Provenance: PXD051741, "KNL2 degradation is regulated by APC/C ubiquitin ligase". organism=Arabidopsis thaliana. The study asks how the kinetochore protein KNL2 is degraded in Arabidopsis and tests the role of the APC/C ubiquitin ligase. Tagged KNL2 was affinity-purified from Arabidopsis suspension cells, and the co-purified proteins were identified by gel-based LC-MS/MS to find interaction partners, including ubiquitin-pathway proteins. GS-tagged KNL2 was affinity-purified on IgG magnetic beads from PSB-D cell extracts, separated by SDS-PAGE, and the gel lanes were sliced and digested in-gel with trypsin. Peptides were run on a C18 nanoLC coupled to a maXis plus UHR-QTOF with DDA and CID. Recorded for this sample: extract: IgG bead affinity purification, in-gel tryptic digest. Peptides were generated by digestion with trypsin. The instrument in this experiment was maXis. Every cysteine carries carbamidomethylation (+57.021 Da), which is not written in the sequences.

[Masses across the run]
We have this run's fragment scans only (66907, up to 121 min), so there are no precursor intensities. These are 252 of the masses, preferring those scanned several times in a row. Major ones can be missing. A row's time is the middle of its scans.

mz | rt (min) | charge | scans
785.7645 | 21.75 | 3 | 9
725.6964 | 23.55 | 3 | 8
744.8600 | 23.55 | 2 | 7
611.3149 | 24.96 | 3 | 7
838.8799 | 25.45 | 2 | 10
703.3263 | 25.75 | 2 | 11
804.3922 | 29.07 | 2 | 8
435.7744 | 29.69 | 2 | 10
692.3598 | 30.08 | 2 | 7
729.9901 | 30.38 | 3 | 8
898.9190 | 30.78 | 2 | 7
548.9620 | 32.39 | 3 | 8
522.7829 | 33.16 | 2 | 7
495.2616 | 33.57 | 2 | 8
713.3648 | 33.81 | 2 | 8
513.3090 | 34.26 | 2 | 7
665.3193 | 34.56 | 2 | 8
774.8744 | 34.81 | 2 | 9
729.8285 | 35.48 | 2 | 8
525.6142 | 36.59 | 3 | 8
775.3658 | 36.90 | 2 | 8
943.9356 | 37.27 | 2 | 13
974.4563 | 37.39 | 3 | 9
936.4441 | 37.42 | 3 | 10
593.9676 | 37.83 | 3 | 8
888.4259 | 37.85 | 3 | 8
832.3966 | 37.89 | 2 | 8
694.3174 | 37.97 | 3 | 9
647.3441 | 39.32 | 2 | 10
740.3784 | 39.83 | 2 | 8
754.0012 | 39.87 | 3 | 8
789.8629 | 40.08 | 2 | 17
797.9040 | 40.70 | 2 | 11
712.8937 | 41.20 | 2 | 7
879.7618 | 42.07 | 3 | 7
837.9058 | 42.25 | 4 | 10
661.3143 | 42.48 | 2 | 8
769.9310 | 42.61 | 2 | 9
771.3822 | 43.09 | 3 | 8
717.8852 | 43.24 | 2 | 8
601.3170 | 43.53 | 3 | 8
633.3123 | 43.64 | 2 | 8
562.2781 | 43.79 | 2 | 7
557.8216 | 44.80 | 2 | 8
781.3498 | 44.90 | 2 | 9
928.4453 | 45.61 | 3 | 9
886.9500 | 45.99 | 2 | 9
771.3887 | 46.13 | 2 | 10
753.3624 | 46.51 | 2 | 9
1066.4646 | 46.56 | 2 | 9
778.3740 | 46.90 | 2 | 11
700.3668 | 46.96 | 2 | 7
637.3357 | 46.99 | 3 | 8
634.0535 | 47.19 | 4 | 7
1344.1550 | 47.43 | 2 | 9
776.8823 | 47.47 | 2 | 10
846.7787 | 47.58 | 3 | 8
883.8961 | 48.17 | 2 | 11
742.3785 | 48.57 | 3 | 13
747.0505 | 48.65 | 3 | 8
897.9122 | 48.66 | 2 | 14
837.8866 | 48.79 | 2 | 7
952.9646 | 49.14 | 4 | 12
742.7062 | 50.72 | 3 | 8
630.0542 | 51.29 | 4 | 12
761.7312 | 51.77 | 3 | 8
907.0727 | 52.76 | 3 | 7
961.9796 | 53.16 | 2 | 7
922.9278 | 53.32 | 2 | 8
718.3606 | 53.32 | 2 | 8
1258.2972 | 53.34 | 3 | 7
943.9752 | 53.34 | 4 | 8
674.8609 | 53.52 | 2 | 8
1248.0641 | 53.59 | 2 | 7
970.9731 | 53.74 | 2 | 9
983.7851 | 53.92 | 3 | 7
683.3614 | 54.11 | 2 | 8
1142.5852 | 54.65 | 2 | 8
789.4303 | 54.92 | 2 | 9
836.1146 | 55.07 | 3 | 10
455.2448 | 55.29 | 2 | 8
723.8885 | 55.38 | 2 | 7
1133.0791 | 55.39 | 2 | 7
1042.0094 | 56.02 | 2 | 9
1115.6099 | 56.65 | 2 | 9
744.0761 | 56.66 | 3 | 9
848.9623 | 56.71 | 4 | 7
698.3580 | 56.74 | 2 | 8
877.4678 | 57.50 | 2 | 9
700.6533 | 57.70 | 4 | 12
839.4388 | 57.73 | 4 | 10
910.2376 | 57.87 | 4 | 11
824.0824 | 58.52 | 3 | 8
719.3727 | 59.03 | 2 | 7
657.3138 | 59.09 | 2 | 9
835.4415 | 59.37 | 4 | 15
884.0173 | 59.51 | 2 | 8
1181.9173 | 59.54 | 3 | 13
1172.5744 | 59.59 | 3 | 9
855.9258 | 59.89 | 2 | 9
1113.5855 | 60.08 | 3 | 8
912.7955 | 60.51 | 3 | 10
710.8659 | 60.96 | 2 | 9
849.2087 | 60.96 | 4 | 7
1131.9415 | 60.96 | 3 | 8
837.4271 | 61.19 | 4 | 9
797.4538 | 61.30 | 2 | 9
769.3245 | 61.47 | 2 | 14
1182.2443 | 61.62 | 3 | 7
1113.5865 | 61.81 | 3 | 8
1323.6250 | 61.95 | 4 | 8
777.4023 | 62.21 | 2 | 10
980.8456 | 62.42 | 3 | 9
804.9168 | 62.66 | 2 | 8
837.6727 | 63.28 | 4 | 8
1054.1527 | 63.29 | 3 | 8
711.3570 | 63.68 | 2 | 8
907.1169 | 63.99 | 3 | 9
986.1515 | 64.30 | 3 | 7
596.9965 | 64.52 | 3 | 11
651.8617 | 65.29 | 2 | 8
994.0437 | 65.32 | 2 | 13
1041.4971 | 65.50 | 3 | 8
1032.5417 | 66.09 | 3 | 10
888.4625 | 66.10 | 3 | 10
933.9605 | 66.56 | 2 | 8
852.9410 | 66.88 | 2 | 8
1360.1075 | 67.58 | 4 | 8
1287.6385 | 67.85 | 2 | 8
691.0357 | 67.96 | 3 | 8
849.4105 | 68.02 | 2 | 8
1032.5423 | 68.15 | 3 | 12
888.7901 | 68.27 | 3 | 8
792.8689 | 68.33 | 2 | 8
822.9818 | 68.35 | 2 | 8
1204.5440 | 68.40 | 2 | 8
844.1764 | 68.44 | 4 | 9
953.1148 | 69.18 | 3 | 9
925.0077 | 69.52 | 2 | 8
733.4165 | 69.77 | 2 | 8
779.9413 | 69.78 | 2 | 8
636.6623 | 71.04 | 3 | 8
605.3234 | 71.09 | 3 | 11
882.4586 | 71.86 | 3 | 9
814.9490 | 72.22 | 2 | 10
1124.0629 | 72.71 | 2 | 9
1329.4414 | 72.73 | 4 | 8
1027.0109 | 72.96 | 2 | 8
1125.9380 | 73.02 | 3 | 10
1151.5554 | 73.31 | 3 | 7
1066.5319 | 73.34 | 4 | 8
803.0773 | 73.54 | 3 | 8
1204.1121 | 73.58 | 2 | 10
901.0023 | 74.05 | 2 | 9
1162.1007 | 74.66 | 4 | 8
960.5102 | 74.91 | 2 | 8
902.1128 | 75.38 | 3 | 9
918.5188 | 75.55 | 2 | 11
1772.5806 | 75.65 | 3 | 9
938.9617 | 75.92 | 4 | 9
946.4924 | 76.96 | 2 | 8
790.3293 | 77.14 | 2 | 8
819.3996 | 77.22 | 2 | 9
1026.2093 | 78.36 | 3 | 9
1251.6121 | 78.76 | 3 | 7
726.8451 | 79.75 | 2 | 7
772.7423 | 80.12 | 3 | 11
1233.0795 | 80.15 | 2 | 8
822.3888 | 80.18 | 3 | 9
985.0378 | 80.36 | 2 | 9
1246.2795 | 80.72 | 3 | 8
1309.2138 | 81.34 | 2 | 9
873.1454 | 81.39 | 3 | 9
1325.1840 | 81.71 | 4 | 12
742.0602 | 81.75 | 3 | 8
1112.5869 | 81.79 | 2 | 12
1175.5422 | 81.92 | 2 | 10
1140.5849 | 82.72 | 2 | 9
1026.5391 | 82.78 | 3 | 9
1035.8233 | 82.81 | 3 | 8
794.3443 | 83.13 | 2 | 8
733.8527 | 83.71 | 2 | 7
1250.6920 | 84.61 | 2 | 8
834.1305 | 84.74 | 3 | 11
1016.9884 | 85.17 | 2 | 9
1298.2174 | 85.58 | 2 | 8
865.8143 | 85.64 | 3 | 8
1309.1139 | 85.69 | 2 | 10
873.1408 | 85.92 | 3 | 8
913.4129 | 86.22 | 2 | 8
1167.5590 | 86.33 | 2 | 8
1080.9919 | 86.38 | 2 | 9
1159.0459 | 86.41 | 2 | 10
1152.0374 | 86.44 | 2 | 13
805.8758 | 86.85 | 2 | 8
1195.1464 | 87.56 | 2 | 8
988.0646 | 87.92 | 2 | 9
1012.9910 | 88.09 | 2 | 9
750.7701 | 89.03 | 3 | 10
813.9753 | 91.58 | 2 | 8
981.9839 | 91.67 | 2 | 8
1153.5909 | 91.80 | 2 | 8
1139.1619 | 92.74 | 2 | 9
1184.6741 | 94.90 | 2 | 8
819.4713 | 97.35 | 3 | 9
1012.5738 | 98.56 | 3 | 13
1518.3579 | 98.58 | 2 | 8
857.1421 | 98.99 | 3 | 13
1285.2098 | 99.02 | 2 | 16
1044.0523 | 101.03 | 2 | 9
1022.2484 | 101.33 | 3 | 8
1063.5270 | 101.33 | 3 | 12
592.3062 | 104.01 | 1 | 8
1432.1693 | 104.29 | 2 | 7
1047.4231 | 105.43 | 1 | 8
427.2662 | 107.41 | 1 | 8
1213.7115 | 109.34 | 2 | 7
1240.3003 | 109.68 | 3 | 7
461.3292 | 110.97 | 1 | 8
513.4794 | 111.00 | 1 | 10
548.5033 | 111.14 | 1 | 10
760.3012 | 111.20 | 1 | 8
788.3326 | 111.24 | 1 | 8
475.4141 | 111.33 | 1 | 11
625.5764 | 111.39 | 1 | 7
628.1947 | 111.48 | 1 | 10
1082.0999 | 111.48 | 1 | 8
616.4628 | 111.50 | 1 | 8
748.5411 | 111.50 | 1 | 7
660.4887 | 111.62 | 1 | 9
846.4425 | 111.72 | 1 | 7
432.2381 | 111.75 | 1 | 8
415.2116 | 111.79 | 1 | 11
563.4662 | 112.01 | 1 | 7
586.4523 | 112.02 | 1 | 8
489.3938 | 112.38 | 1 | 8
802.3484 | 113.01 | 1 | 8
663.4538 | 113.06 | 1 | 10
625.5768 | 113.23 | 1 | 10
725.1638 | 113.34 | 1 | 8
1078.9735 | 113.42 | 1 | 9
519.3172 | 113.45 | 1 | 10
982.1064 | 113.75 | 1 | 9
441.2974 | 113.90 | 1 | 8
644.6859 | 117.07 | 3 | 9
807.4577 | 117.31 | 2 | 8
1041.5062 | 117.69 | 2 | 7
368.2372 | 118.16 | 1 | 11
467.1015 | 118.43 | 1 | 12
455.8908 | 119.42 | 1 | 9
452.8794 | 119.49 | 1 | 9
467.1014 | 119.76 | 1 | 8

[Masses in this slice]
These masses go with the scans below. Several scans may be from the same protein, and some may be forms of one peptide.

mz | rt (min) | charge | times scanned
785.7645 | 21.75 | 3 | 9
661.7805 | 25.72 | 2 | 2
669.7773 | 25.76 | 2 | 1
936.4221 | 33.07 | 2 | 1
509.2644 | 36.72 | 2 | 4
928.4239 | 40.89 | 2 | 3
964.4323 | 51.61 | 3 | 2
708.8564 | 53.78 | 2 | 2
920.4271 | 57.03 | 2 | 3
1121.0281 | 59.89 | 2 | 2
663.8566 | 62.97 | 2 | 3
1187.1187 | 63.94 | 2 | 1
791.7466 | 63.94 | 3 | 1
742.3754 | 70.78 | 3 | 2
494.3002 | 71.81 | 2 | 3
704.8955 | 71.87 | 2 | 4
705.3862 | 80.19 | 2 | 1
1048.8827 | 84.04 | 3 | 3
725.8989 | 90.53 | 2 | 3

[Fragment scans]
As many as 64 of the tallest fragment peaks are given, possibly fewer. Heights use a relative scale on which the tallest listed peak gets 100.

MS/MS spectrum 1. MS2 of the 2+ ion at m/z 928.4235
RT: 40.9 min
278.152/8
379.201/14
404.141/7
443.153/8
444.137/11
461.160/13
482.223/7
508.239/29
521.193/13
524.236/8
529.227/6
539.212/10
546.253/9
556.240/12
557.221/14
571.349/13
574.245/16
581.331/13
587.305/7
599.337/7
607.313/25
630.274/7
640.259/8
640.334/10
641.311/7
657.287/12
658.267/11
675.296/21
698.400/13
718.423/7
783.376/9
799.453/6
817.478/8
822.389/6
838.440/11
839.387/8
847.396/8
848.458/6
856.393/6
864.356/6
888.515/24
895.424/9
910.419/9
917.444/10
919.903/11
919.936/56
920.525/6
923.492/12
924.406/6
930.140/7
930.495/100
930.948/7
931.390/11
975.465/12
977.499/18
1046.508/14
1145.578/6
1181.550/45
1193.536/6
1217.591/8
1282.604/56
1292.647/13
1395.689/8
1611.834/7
Matches:
  GSSNDITGM[Oxidation]EQIVETMK (confidence 99%)
Ion assignments:
278.152 y2+
379.201 y3+
404.141 int. SSND
443.153 b5-H2O+
444.137 b5-NH3+
461.160 b5+
508.239 y4+
546.253 a6+
556.240 b6-H2O+
557.221 b6-NH3+
574.245 b6+
607.313 y5+
657.287 b7-H2O+
658.267 b7-NH3+
675.296 b7+
847.396 y15-H2O++
848.458 y7+
856.393 y15++
919.903 p-NH3++
977.499 y8+
1181.550 y10+
1282.604 y11+
1395.689 y12+

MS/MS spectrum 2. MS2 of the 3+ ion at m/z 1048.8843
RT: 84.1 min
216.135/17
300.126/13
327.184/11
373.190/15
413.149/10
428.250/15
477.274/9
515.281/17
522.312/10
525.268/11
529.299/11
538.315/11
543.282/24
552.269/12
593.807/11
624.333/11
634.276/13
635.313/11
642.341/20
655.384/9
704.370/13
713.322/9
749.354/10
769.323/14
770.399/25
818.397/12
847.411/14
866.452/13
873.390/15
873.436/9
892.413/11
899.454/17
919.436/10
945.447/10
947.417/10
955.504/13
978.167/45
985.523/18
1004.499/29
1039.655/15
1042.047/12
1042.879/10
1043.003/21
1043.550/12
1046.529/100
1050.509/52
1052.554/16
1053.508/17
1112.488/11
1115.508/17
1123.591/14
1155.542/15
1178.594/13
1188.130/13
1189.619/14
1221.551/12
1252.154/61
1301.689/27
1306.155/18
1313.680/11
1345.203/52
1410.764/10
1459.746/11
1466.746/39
Matches:
  IVDQSVQEYLTEFLELHPDVLESIISK (confidence 90%)
Ion assignments:
216.135 y2-H2O+
515.281 a5+
525.268 b5-H2O+
543.282 b5+
624.333 b6-H2O+
642.341 b6+
770.399 b7+
899.454 b8+
978.167 y25+++
985.523 y17++
1042.879 p-H2O+++
1123.591 y19++
1178.594 b20++
1188.130 y20++
1252.154 y21++
1301.689 y22++
1345.203 y23++
1466.746 y25++

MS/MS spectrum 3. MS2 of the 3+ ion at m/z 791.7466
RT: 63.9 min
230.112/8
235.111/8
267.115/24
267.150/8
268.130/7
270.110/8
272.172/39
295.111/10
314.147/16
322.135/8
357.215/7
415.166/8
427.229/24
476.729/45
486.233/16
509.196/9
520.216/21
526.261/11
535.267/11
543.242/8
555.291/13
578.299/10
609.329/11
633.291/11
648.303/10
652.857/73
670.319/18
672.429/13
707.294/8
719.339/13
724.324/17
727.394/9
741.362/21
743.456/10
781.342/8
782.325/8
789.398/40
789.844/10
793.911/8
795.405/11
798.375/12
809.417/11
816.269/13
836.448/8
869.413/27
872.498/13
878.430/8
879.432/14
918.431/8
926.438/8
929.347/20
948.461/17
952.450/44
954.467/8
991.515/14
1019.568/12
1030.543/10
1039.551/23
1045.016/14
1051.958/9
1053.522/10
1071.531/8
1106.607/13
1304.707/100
Matches:
  NQALQDAGATVPTSFEALEVAIK (confidence 99%)
Ion assignments:
230.112 int. GAT
314.147 b3+
427.229 b4+
555.291 b5+
633.291 int. PTSFEA
652.857 y12++
670.319 b6+
672.429 y6+
724.324 b7-NH3+
741.362 b7+
743.456 y7+
781.342 b8-NH3+
798.375 b8+
869.413 b9+
872.498 y8+
952.450 b10-H2O+
1019.568 y9+
1030.543 y20++
1106.607 y10+
1304.707 y12+

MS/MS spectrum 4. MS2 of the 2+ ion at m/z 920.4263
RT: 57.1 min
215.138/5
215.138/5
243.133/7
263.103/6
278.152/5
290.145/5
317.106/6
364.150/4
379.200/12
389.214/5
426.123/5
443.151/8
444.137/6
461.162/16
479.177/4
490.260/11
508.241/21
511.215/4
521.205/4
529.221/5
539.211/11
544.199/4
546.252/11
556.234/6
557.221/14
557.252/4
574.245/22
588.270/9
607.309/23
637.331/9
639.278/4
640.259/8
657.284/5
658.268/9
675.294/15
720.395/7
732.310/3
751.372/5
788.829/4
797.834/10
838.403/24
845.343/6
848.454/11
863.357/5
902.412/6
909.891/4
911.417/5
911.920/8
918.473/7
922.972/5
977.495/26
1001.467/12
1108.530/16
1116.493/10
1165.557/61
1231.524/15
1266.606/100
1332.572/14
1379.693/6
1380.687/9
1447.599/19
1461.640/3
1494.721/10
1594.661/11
Against scan 1, the neutral mass is about 15.99 Da lighter. Shared peaks include that scan's b6+, b7+, y2+, y3+, y4+, y5+, y7+ and y8+. Shifted by that mass: scan 1's y10+ to 1165.557, y11+ to 1266.606, y12+ to 1379.693.
Matches:
  GSSNDITGMEQIVETMK (confidence 99%)
Ion assignments:
215.138 int. IT
278.152 y2+
317.106 int. SND
379.200 y3+
443.151 b5-H2O+
444.137 b5-NH3+
461.162 b5+
508.241 y4+
546.252 y9-NH3++
556.234 b6-H2O+
557.221 b6-NH3+
574.245 b6+
607.309 y5+
657.284 b7-H2O+
658.268 b7-NH3+
675.294 b7+
720.395 y6+
732.310 b8+
845.343 b9-H2O+
848.454 y7+
863.357 b9+
911.417 p-H2O++
911.920 p-NH3++
977.495 y8+
1108.530 y9+
1165.557 y10+
1266.606 y11+
1379.693 y12+
1380.687 y12+ isotope
1461.640 b14+
1494.721 y13+
Probable second peptide in the scan: EIFDTDDYSNFTVDR/2 at m/z 918.90, with b2+ 243.133, y2+ 290.145, y3+ 389.214, y4+ 490.260, y5+ 637.331, y6+ 751.372, y7+ 838.403, y8+ 1001.467, y9+ 1116.493, y10+ 1231.524, y11+ 1332.572, y12+ 1447.599, y13+ 1594.661

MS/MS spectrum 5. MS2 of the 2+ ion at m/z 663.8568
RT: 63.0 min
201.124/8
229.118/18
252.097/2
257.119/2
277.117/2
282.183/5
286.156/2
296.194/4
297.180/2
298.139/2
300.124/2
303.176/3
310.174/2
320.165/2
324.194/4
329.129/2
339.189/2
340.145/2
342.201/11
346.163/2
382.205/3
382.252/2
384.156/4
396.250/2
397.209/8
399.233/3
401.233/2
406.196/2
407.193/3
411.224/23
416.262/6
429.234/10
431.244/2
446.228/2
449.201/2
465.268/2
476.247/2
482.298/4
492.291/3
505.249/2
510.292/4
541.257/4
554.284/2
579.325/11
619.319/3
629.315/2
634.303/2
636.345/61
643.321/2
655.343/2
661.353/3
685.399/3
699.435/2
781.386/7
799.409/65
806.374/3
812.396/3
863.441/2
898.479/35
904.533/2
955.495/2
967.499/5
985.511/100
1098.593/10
Matches:
  DLLSVYGYLQR (confidence 99%)
Ion assignments:
201.124 a2+
229.118 b2+
303.176 y2+
324.194 b3-H2O+
342.201 b3+
384.156 int. YGY
399.233 y3-NH3+
407.193 int. SVYG
411.224 b4-H2O+
416.262 y3+
429.234 b4+
510.292 b5-H2O+
579.325 y4+
619.319 y5-NH3+
636.345 y5+
655.343 p-NH3++
799.409 y6+
898.479 y7+
967.499 y8-H2O+
985.511 y8+
1098.593 y9+

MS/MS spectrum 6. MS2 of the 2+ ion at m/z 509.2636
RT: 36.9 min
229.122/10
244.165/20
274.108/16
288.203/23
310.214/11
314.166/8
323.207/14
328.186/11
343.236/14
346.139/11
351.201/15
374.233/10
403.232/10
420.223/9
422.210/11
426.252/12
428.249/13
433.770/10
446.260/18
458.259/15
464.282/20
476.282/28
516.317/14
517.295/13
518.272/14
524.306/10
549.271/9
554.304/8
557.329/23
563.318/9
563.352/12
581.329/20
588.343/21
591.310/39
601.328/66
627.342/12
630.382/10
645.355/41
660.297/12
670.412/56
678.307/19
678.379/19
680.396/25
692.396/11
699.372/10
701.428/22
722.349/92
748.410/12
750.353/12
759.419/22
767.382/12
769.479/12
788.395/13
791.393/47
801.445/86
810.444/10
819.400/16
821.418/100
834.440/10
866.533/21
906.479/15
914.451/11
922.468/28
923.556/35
Matches:
  SEGVELDLR (confidence 90%)
Ion assignments:
274.108 b3+
288.203 y2+
403.232 y3+
516.317 y4+
627.342 y5-H2O+
645.355 y5+
801.445 y7+

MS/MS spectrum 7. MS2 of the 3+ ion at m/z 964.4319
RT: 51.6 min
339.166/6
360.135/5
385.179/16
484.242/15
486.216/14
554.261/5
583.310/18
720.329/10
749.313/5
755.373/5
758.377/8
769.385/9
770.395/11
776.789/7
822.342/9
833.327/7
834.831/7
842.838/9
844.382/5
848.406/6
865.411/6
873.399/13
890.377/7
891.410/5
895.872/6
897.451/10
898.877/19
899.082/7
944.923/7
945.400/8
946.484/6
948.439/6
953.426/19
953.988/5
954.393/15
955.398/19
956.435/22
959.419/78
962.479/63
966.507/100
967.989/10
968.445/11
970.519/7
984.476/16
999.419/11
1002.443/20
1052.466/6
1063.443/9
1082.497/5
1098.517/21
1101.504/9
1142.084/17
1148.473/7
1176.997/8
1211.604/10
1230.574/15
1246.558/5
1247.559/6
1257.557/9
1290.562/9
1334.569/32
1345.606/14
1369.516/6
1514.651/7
Matches:
  VIVMDHNNETMTEEFVEDPM[Oxidation]EIPR (confidence 90%)
Ion assignments:
339.166 b6-H2O++
749.313 b13-NH3++
758.377 y6+
822.342 b14++
873.399 y7+
895.872 b15++
945.400 b16++
1002.443 y8+
1052.466 b9+
1101.504 y9+
1230.574 y10-H2O+
1514.651 b13+

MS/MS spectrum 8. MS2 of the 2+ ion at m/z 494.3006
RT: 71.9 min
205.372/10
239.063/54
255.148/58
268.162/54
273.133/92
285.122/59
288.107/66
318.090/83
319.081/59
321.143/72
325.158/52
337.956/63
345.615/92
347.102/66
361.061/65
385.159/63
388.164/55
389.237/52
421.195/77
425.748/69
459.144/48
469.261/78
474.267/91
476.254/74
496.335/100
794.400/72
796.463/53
Matches: unknown

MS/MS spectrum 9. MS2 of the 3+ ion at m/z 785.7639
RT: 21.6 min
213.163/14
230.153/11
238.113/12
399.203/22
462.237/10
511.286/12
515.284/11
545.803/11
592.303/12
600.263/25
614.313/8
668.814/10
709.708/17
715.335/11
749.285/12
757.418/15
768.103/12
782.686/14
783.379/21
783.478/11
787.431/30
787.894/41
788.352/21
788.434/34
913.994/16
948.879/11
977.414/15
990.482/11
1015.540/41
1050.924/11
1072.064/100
Matches: no reliable match

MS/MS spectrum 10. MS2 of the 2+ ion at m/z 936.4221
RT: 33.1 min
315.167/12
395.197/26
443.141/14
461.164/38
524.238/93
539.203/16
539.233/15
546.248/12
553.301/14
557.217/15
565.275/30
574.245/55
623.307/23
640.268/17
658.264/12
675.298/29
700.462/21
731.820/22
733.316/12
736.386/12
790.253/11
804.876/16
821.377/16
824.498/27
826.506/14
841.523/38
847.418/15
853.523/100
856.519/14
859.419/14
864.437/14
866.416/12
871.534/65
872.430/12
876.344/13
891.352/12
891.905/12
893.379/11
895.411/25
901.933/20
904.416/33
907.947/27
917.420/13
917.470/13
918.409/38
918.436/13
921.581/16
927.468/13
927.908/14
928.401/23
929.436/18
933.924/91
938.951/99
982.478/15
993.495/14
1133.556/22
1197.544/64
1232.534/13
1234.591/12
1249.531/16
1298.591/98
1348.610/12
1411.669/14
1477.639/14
Relative to scan 1, this peptide measures about 16.00 Da heavier. Shared peaks include that scan's b5+, b6+ and b7+. Moved by the same mass: scan 1's y3+ to 395.197, y4+ to 524.238, y5+ to 623.307, y7+ to 864.437, y8+ to 993.495.
Matches:
  GSSNDITGM[Oxidation]EQIVETM[Oxidation]K (confidence 99%)
Ion assignments:
395.197 y3+
461.164 b5+
524.238 y4+
546.248 a6+
557.217 b6-NH3+
574.245 b6+
623.307 y5+
658.264 b7-NH3+
675.298 b7+
736.386 y6+
847.418 y7-NH3+
864.437 y7+
904.416 p-CH4SO++
927.908 p-NH3++
928.401 p-NH3++ isotope
993.495 y8+
1197.544 y10+
1232.534 b12-NH3+
1234.591 y11-CH4SO+
1249.531 b12+
1298.591 y11+
1348.610 b13+
1411.669 y12+
1477.639 b14+

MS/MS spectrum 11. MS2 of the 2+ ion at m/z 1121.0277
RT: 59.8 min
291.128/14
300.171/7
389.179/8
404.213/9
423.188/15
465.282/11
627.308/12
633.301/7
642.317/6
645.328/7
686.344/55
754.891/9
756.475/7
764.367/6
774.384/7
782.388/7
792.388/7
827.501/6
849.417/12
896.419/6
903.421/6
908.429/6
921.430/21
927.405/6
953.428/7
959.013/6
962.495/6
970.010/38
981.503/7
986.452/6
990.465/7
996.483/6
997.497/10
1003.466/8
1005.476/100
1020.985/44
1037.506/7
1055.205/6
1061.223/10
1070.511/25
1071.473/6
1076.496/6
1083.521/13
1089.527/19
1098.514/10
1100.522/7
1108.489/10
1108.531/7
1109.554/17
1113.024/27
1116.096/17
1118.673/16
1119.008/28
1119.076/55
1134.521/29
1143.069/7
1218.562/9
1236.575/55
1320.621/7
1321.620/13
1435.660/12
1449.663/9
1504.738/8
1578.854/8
Matches:
  EAPSFLFESVEPGSQMSSVGR (confidence 90%)
Ion assignments:
627.308 b6-H2O+
645.328 b6+
764.367 y7+
774.384 b7-H2O+
792.388 b7+
903.421 b8-H2O+
908.429 y9+
921.430 b8+
990.465 b9-H2O+
1005.476 y10+
1020.985 y19++
1089.527 b10-H2O+
1134.521 y11+
1218.562 b11-H2O+
1236.575 b11+
1320.621 y13+
1449.663 y14+

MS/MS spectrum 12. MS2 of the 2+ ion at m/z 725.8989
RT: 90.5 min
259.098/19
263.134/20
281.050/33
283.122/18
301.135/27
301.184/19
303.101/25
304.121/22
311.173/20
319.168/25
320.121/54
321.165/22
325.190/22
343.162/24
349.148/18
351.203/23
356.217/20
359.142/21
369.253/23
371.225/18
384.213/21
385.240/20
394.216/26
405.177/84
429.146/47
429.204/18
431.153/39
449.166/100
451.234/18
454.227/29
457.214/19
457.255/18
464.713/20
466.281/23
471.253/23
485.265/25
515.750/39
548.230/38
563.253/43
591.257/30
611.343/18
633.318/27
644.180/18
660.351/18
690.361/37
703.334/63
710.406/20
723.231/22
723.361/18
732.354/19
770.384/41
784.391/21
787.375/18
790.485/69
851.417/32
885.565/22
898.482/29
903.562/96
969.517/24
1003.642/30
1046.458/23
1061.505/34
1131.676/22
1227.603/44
Matches:
  [Acetyl]-YNEVLAAILAFGK (confidence 85%)
Ion assignments:
303.101 b2-NH3+
320.121 b2+
343.162 int. NEV
351.203 y3+
431.153 b3-H2O+
449.166 b3+
548.230 b4+
732.354 b6+
790.485 y8+
898.482 b8-H2O+
903.562 y9+
1131.676 y11+

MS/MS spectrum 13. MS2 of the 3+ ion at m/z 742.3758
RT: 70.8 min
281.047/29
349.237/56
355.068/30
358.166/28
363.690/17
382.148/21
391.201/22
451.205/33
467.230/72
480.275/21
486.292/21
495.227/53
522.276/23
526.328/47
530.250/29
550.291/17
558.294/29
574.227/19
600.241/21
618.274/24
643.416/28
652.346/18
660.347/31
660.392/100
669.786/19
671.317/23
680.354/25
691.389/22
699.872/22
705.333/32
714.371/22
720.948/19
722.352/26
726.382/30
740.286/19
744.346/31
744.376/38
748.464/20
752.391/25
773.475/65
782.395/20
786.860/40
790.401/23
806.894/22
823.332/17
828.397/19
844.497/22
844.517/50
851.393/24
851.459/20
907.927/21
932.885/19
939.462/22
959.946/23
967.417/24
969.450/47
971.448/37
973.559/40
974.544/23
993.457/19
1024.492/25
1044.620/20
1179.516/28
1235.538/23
Matches: unknown

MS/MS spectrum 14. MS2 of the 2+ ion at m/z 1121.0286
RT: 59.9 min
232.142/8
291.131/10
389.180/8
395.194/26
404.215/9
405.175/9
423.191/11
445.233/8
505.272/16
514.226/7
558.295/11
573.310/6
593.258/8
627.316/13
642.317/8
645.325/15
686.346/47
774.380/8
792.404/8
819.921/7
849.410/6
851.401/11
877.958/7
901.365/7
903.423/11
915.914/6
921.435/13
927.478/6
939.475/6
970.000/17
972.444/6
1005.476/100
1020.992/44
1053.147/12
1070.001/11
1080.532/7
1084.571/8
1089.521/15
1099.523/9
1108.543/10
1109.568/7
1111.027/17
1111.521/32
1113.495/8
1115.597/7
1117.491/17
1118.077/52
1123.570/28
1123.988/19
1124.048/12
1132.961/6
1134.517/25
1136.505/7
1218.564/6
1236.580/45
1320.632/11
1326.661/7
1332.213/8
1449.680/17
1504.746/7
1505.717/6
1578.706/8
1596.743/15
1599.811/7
The same precursor as scan 11 and at about the same time. Recurring here: that scan's b7+, b8+, b11+, y10+, y11+, y13+, y14+ and y19++.
Matches:
  EAPSFLFESVEPGSQMSSVGR (confidence 99%)
Ion assignments:
232.142 y2+
505.272 y5+
514.226 b5-H2O+
627.316 b6-H2O+
645.325 b6+
774.380 b7-H2O+
792.404 b7+
851.401 y8+
903.423 b8-H2O+
921.435 b8+
972.444 y18++
1005.476 y10+
1020.992 y19++
1089.521 b10-H2O+
1117.491 y11-NH3+
1134.517 y11+
1218.564 b11-H2O+
1236.580 b11+
1320.632 y13+
1449.680 y14+
1578.706 y15-H2O+
1596.743 y15+

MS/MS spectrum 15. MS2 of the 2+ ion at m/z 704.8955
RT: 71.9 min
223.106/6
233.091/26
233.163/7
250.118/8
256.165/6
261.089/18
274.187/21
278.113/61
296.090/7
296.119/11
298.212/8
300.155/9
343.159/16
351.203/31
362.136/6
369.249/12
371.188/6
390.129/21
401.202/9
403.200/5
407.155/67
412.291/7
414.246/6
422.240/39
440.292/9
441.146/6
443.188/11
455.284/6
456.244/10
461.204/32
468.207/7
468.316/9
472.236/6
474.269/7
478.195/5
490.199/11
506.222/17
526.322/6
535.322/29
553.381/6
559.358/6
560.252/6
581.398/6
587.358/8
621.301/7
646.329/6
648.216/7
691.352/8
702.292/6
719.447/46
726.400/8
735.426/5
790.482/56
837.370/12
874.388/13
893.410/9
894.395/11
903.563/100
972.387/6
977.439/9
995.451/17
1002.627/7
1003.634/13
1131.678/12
Against scan 12, the neutral mass is about 42.01 Da lighter. Recurring here: scan 12's y3+, y8+, y9+ and y11+. Shifted by that mass: scan 12's b2+ to 278.113, b3+ to 407.155, b4+ to 506.222.
Matches:
  YNEVLAAILAFGK (confidence 99%)
Ion assignments:
250.118 a2+
256.165 int. LAA
261.089 b2-NH3+
278.113 b2+
298.212 int. AIL
343.159 int. NEV
351.203 y3+
369.249 int. LAAI
390.129 b3-NH3+
407.155 b3+
422.240 y4+
456.244 int. NEVL
506.222 b4+
535.322 y5+
719.447 y7+
790.482 y8+
903.563 y9+
1002.627 y10+
1131.678 y11+

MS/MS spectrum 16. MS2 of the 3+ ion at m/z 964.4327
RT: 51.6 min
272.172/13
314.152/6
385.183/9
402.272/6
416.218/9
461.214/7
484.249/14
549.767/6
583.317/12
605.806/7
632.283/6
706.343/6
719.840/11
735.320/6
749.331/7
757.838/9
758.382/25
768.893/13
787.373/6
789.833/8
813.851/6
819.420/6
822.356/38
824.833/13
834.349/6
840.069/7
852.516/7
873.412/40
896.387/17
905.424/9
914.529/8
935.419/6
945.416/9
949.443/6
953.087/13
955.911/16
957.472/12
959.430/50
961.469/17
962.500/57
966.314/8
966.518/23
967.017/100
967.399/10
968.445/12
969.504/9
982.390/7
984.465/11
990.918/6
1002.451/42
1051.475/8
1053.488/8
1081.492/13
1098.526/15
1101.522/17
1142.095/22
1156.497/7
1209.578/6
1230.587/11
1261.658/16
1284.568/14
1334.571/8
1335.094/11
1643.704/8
The same precursor as scan 7 and at about the same time. The peaks in common include scan 7's b14++, b16++, y6+, y7+, y8+ and y9+.
Matches:
  VIVMDHNNETMTEEFVEDPM[Oxidation]EIPR (confidence 90%)
Ion assignments:
272.172 y2+
749.331 b13-NH3++
757.838 b13++
758.382 y6+
813.851 b14-NH3++
822.356 b14++
873.412 y7+
905.424 b8-H2O+
945.416 b16++
1002.451 y8+
1101.522 y9+
1230.587 y10-H2O+
1284.568 b11+
1643.704 b14+

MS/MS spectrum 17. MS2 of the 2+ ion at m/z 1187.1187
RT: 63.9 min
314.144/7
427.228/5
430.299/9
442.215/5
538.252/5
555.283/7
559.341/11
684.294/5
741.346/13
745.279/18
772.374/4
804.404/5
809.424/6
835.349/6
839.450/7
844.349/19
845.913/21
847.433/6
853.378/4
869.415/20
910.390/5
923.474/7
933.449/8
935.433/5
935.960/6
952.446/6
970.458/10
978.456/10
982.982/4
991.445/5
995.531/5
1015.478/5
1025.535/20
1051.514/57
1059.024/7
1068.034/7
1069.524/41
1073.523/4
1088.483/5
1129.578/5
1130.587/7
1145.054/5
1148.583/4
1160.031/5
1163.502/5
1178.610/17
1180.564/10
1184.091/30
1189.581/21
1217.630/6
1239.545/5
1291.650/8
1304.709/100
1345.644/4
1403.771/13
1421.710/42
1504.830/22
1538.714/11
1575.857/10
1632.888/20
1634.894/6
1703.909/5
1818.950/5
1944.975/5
Same neutral mass as scan 3, in a different charge state and at about the same time. The peaks in common include that scan's b3+, b4+, b5+, b7+, b9+ and y12+.
Matches:
  NQALQDAGATVPTSFEALEVAIK (confidence 99%)
Ion assignments:
314.144 b3+
427.228 b4+
430.299 y4+
538.252 b5-NH3+
555.283 b5+
559.341 y5+
741.346 b7+
869.415 b9+
952.446 b10-H2O+
970.458 b10+
1051.514 b11-H2O+
1069.524 b11+
1148.583 b12-H2O+
1178.610 p-NH3++
1304.709 y12+
1403.771 y13+
1504.830 y14+
1575.857 y15+
1632.888 y16+
1703.909 y17+
1818.950 y18+

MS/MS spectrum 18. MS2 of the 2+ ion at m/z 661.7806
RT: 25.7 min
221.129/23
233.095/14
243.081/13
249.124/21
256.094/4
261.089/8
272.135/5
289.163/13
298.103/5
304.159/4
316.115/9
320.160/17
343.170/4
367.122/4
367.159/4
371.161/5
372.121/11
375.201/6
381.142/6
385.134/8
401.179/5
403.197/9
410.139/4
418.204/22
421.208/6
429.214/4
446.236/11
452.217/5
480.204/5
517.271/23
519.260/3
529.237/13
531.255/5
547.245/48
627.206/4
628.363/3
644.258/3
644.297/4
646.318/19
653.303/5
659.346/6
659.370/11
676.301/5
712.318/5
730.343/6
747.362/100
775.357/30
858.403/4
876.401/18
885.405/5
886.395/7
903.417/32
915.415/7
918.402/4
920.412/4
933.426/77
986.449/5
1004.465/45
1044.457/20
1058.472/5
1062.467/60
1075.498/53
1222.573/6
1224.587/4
Matches:
  EMEGESLEENR (confidence 99%)
Ion assignments:
233.095 a2+
243.081 b2-H2O+
261.089 b2+
272.135 y2-NH3+
289.163 y2+
298.103 int. EGE-H2O
316.115 int. EGE
372.121 b3-H2O+
401.179 y3-NH3+
418.204 y3+
529.237 y4-H2O+
547.245 y4+
747.362 y6+
876.401 y7+
915.415 y8-H2O+
933.426 y8+
1044.457 y9-H2O+
1062.467 y9+

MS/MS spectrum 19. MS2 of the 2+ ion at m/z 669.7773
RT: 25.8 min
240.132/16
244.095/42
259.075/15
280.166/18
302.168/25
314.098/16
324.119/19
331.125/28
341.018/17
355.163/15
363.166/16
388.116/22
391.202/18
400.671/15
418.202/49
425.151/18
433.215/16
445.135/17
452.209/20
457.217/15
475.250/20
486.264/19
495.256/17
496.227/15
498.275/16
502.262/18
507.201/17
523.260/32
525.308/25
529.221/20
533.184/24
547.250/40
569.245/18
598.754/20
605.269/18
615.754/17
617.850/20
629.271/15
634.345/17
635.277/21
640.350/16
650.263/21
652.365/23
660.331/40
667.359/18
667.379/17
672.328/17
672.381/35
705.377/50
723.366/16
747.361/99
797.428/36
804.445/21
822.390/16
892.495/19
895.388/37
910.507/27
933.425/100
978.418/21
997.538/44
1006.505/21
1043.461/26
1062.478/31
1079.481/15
Compared with scan 18, this peptide measures about 15.99 Da heavier. Shared peaks include that scan's y3+, y4+, y6+, y8+ and y9+.
Matches:
  EM[Oxidation]EGESLEENR (confidence 99%)
Ion assignments:
259.075 b2-H2O+
388.116 b3-H2O+
418.202 y3+
445.135 b4-H2O+
547.250 y4+
660.331 y5+
747.361 y6+
933.425 y8+
1062.478 y9+
Probable second peptide in the scan: DGAVSLSANHLQK/2 at m/z 670.35, with b3+ 244.095, y7+ 797.428, y8+ 910.507, y9+ 997.538

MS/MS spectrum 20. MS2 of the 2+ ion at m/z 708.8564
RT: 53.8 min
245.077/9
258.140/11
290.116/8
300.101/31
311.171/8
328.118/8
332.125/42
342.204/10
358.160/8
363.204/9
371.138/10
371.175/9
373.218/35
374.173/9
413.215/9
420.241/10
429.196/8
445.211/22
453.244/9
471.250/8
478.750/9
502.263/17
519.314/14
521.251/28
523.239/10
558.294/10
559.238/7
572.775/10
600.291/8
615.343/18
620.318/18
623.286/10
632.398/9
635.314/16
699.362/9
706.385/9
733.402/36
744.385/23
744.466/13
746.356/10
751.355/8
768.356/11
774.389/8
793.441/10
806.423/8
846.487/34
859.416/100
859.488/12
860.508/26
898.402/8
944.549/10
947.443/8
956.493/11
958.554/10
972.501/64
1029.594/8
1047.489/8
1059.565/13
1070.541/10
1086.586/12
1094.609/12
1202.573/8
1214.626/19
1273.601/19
Matches:
  AMELIDELEPTR (confidence 99%)
Ion assignments:
332.125 b3+
342.204 int. LID
358.160 int. IDE
373.218 y3+
374.173 int. MEL
445.211 b4+
502.263 y4+
558.294 b5+
615.343 y5+
744.385 y6+
859.416 y7+
972.501 y8+
1214.626 y10+
Probable second peptide in the scan: EVDEVLLVGGMTR/2 at m/z 709.37, with y5+ 521.251, y6+ 620.318, y7+ 733.402, y8+ 846.487

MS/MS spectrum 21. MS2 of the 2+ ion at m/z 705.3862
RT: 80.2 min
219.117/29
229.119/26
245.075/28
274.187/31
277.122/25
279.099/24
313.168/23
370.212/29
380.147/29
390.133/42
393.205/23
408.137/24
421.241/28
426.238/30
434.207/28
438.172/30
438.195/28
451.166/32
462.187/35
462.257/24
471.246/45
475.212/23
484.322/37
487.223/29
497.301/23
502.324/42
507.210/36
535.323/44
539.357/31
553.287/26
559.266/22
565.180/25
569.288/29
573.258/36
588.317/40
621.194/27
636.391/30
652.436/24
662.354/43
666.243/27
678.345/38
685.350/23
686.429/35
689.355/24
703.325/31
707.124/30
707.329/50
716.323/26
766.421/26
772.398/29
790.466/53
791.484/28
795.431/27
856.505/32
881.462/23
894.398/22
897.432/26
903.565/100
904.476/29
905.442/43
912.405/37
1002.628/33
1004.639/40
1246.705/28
Against scan 15, the neutral mass is about 0.98 Da heavier. Recurring here: that scan's y5+, y9+ and y10+. Moved by the same mass: that scan's b2+ to 279.099, b3+ to 408.137, b4+ to 507.210.
Matches:
  YN[Deamidated]EVLAAILAFGK (confidence 50%)
Ion assignments:
279.099 b2+
380.147 a3+
390.133 b3-H2O+
408.137 b3+
507.210 b4+
535.323 y5+
903.565 y9+
1002.628 y10+
1246.705 y12+

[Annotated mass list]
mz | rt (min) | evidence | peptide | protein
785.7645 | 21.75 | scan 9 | unknown | -
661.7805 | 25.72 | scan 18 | EMEGESLEENR | At1g15480
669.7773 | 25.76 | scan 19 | EM[Oxidation]EGESLEENR | At1g15480
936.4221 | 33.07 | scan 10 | GSSNDITGM[Oxidation]EQIVETM[Oxidation]K | At1g15480
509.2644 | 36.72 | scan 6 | SEGVELDLR | At1g15480
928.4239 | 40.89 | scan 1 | GSSNDITGM[Oxidation]EQIVETMK | At1g15480
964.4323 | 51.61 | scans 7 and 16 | VIVMDHNNETMTEEFVEDPM[Oxidation]EIPR | ASA1
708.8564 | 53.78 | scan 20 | AMELIDELEPTR | ASA1
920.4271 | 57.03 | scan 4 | GSSNDITGMEQIVETMK | At1g15480
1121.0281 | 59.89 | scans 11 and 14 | EAPSFLFESVEPGSQMSSVGR | ASA1
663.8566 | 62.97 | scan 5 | DLLSVYGYLQR | At1g15480
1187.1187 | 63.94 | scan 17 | NQALQDAGATVPTSFEALEVAIK | ACLB-1
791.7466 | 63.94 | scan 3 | NQALQDAGATVPTSFEALEVAIK | ACLB-1
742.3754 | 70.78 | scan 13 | unknown | -
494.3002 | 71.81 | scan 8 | unknown | -
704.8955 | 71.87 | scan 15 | YNEVLAAILAFGK | At1g15480
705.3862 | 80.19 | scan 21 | YN[Deamidated]EVLAAILAFGK (uncertain) | At1g15480, if the peptide is right
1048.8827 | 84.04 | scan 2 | IVDQSVQEYLTEFLELHPDVLESIISK | a variant or close relative of GYRBC
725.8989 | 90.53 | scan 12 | [Acetyl]-YNEVLAAILAFGK | At1g15480

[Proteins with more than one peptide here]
- Scans 1, 4, 5, 6, 10, 12, 15, 18 and 19: 5 peptides of Pentatricopeptide repeat-containing protein At1g15480, mitochondrial (At1g15480, Q9XI21). These scans cover residues 307-332, 356-366, 371-381 and 398-410 of its 594 residues. Scan 21 may belong here too.
- Scans 7, 11, 14, 16 and 20: 3 peptides of Anthranilate synthase alpha subunit 1, chloroplastic (ASA1, P32068). These scans cover residues 107-127, 146-169 and 491-502 of its 595 residues.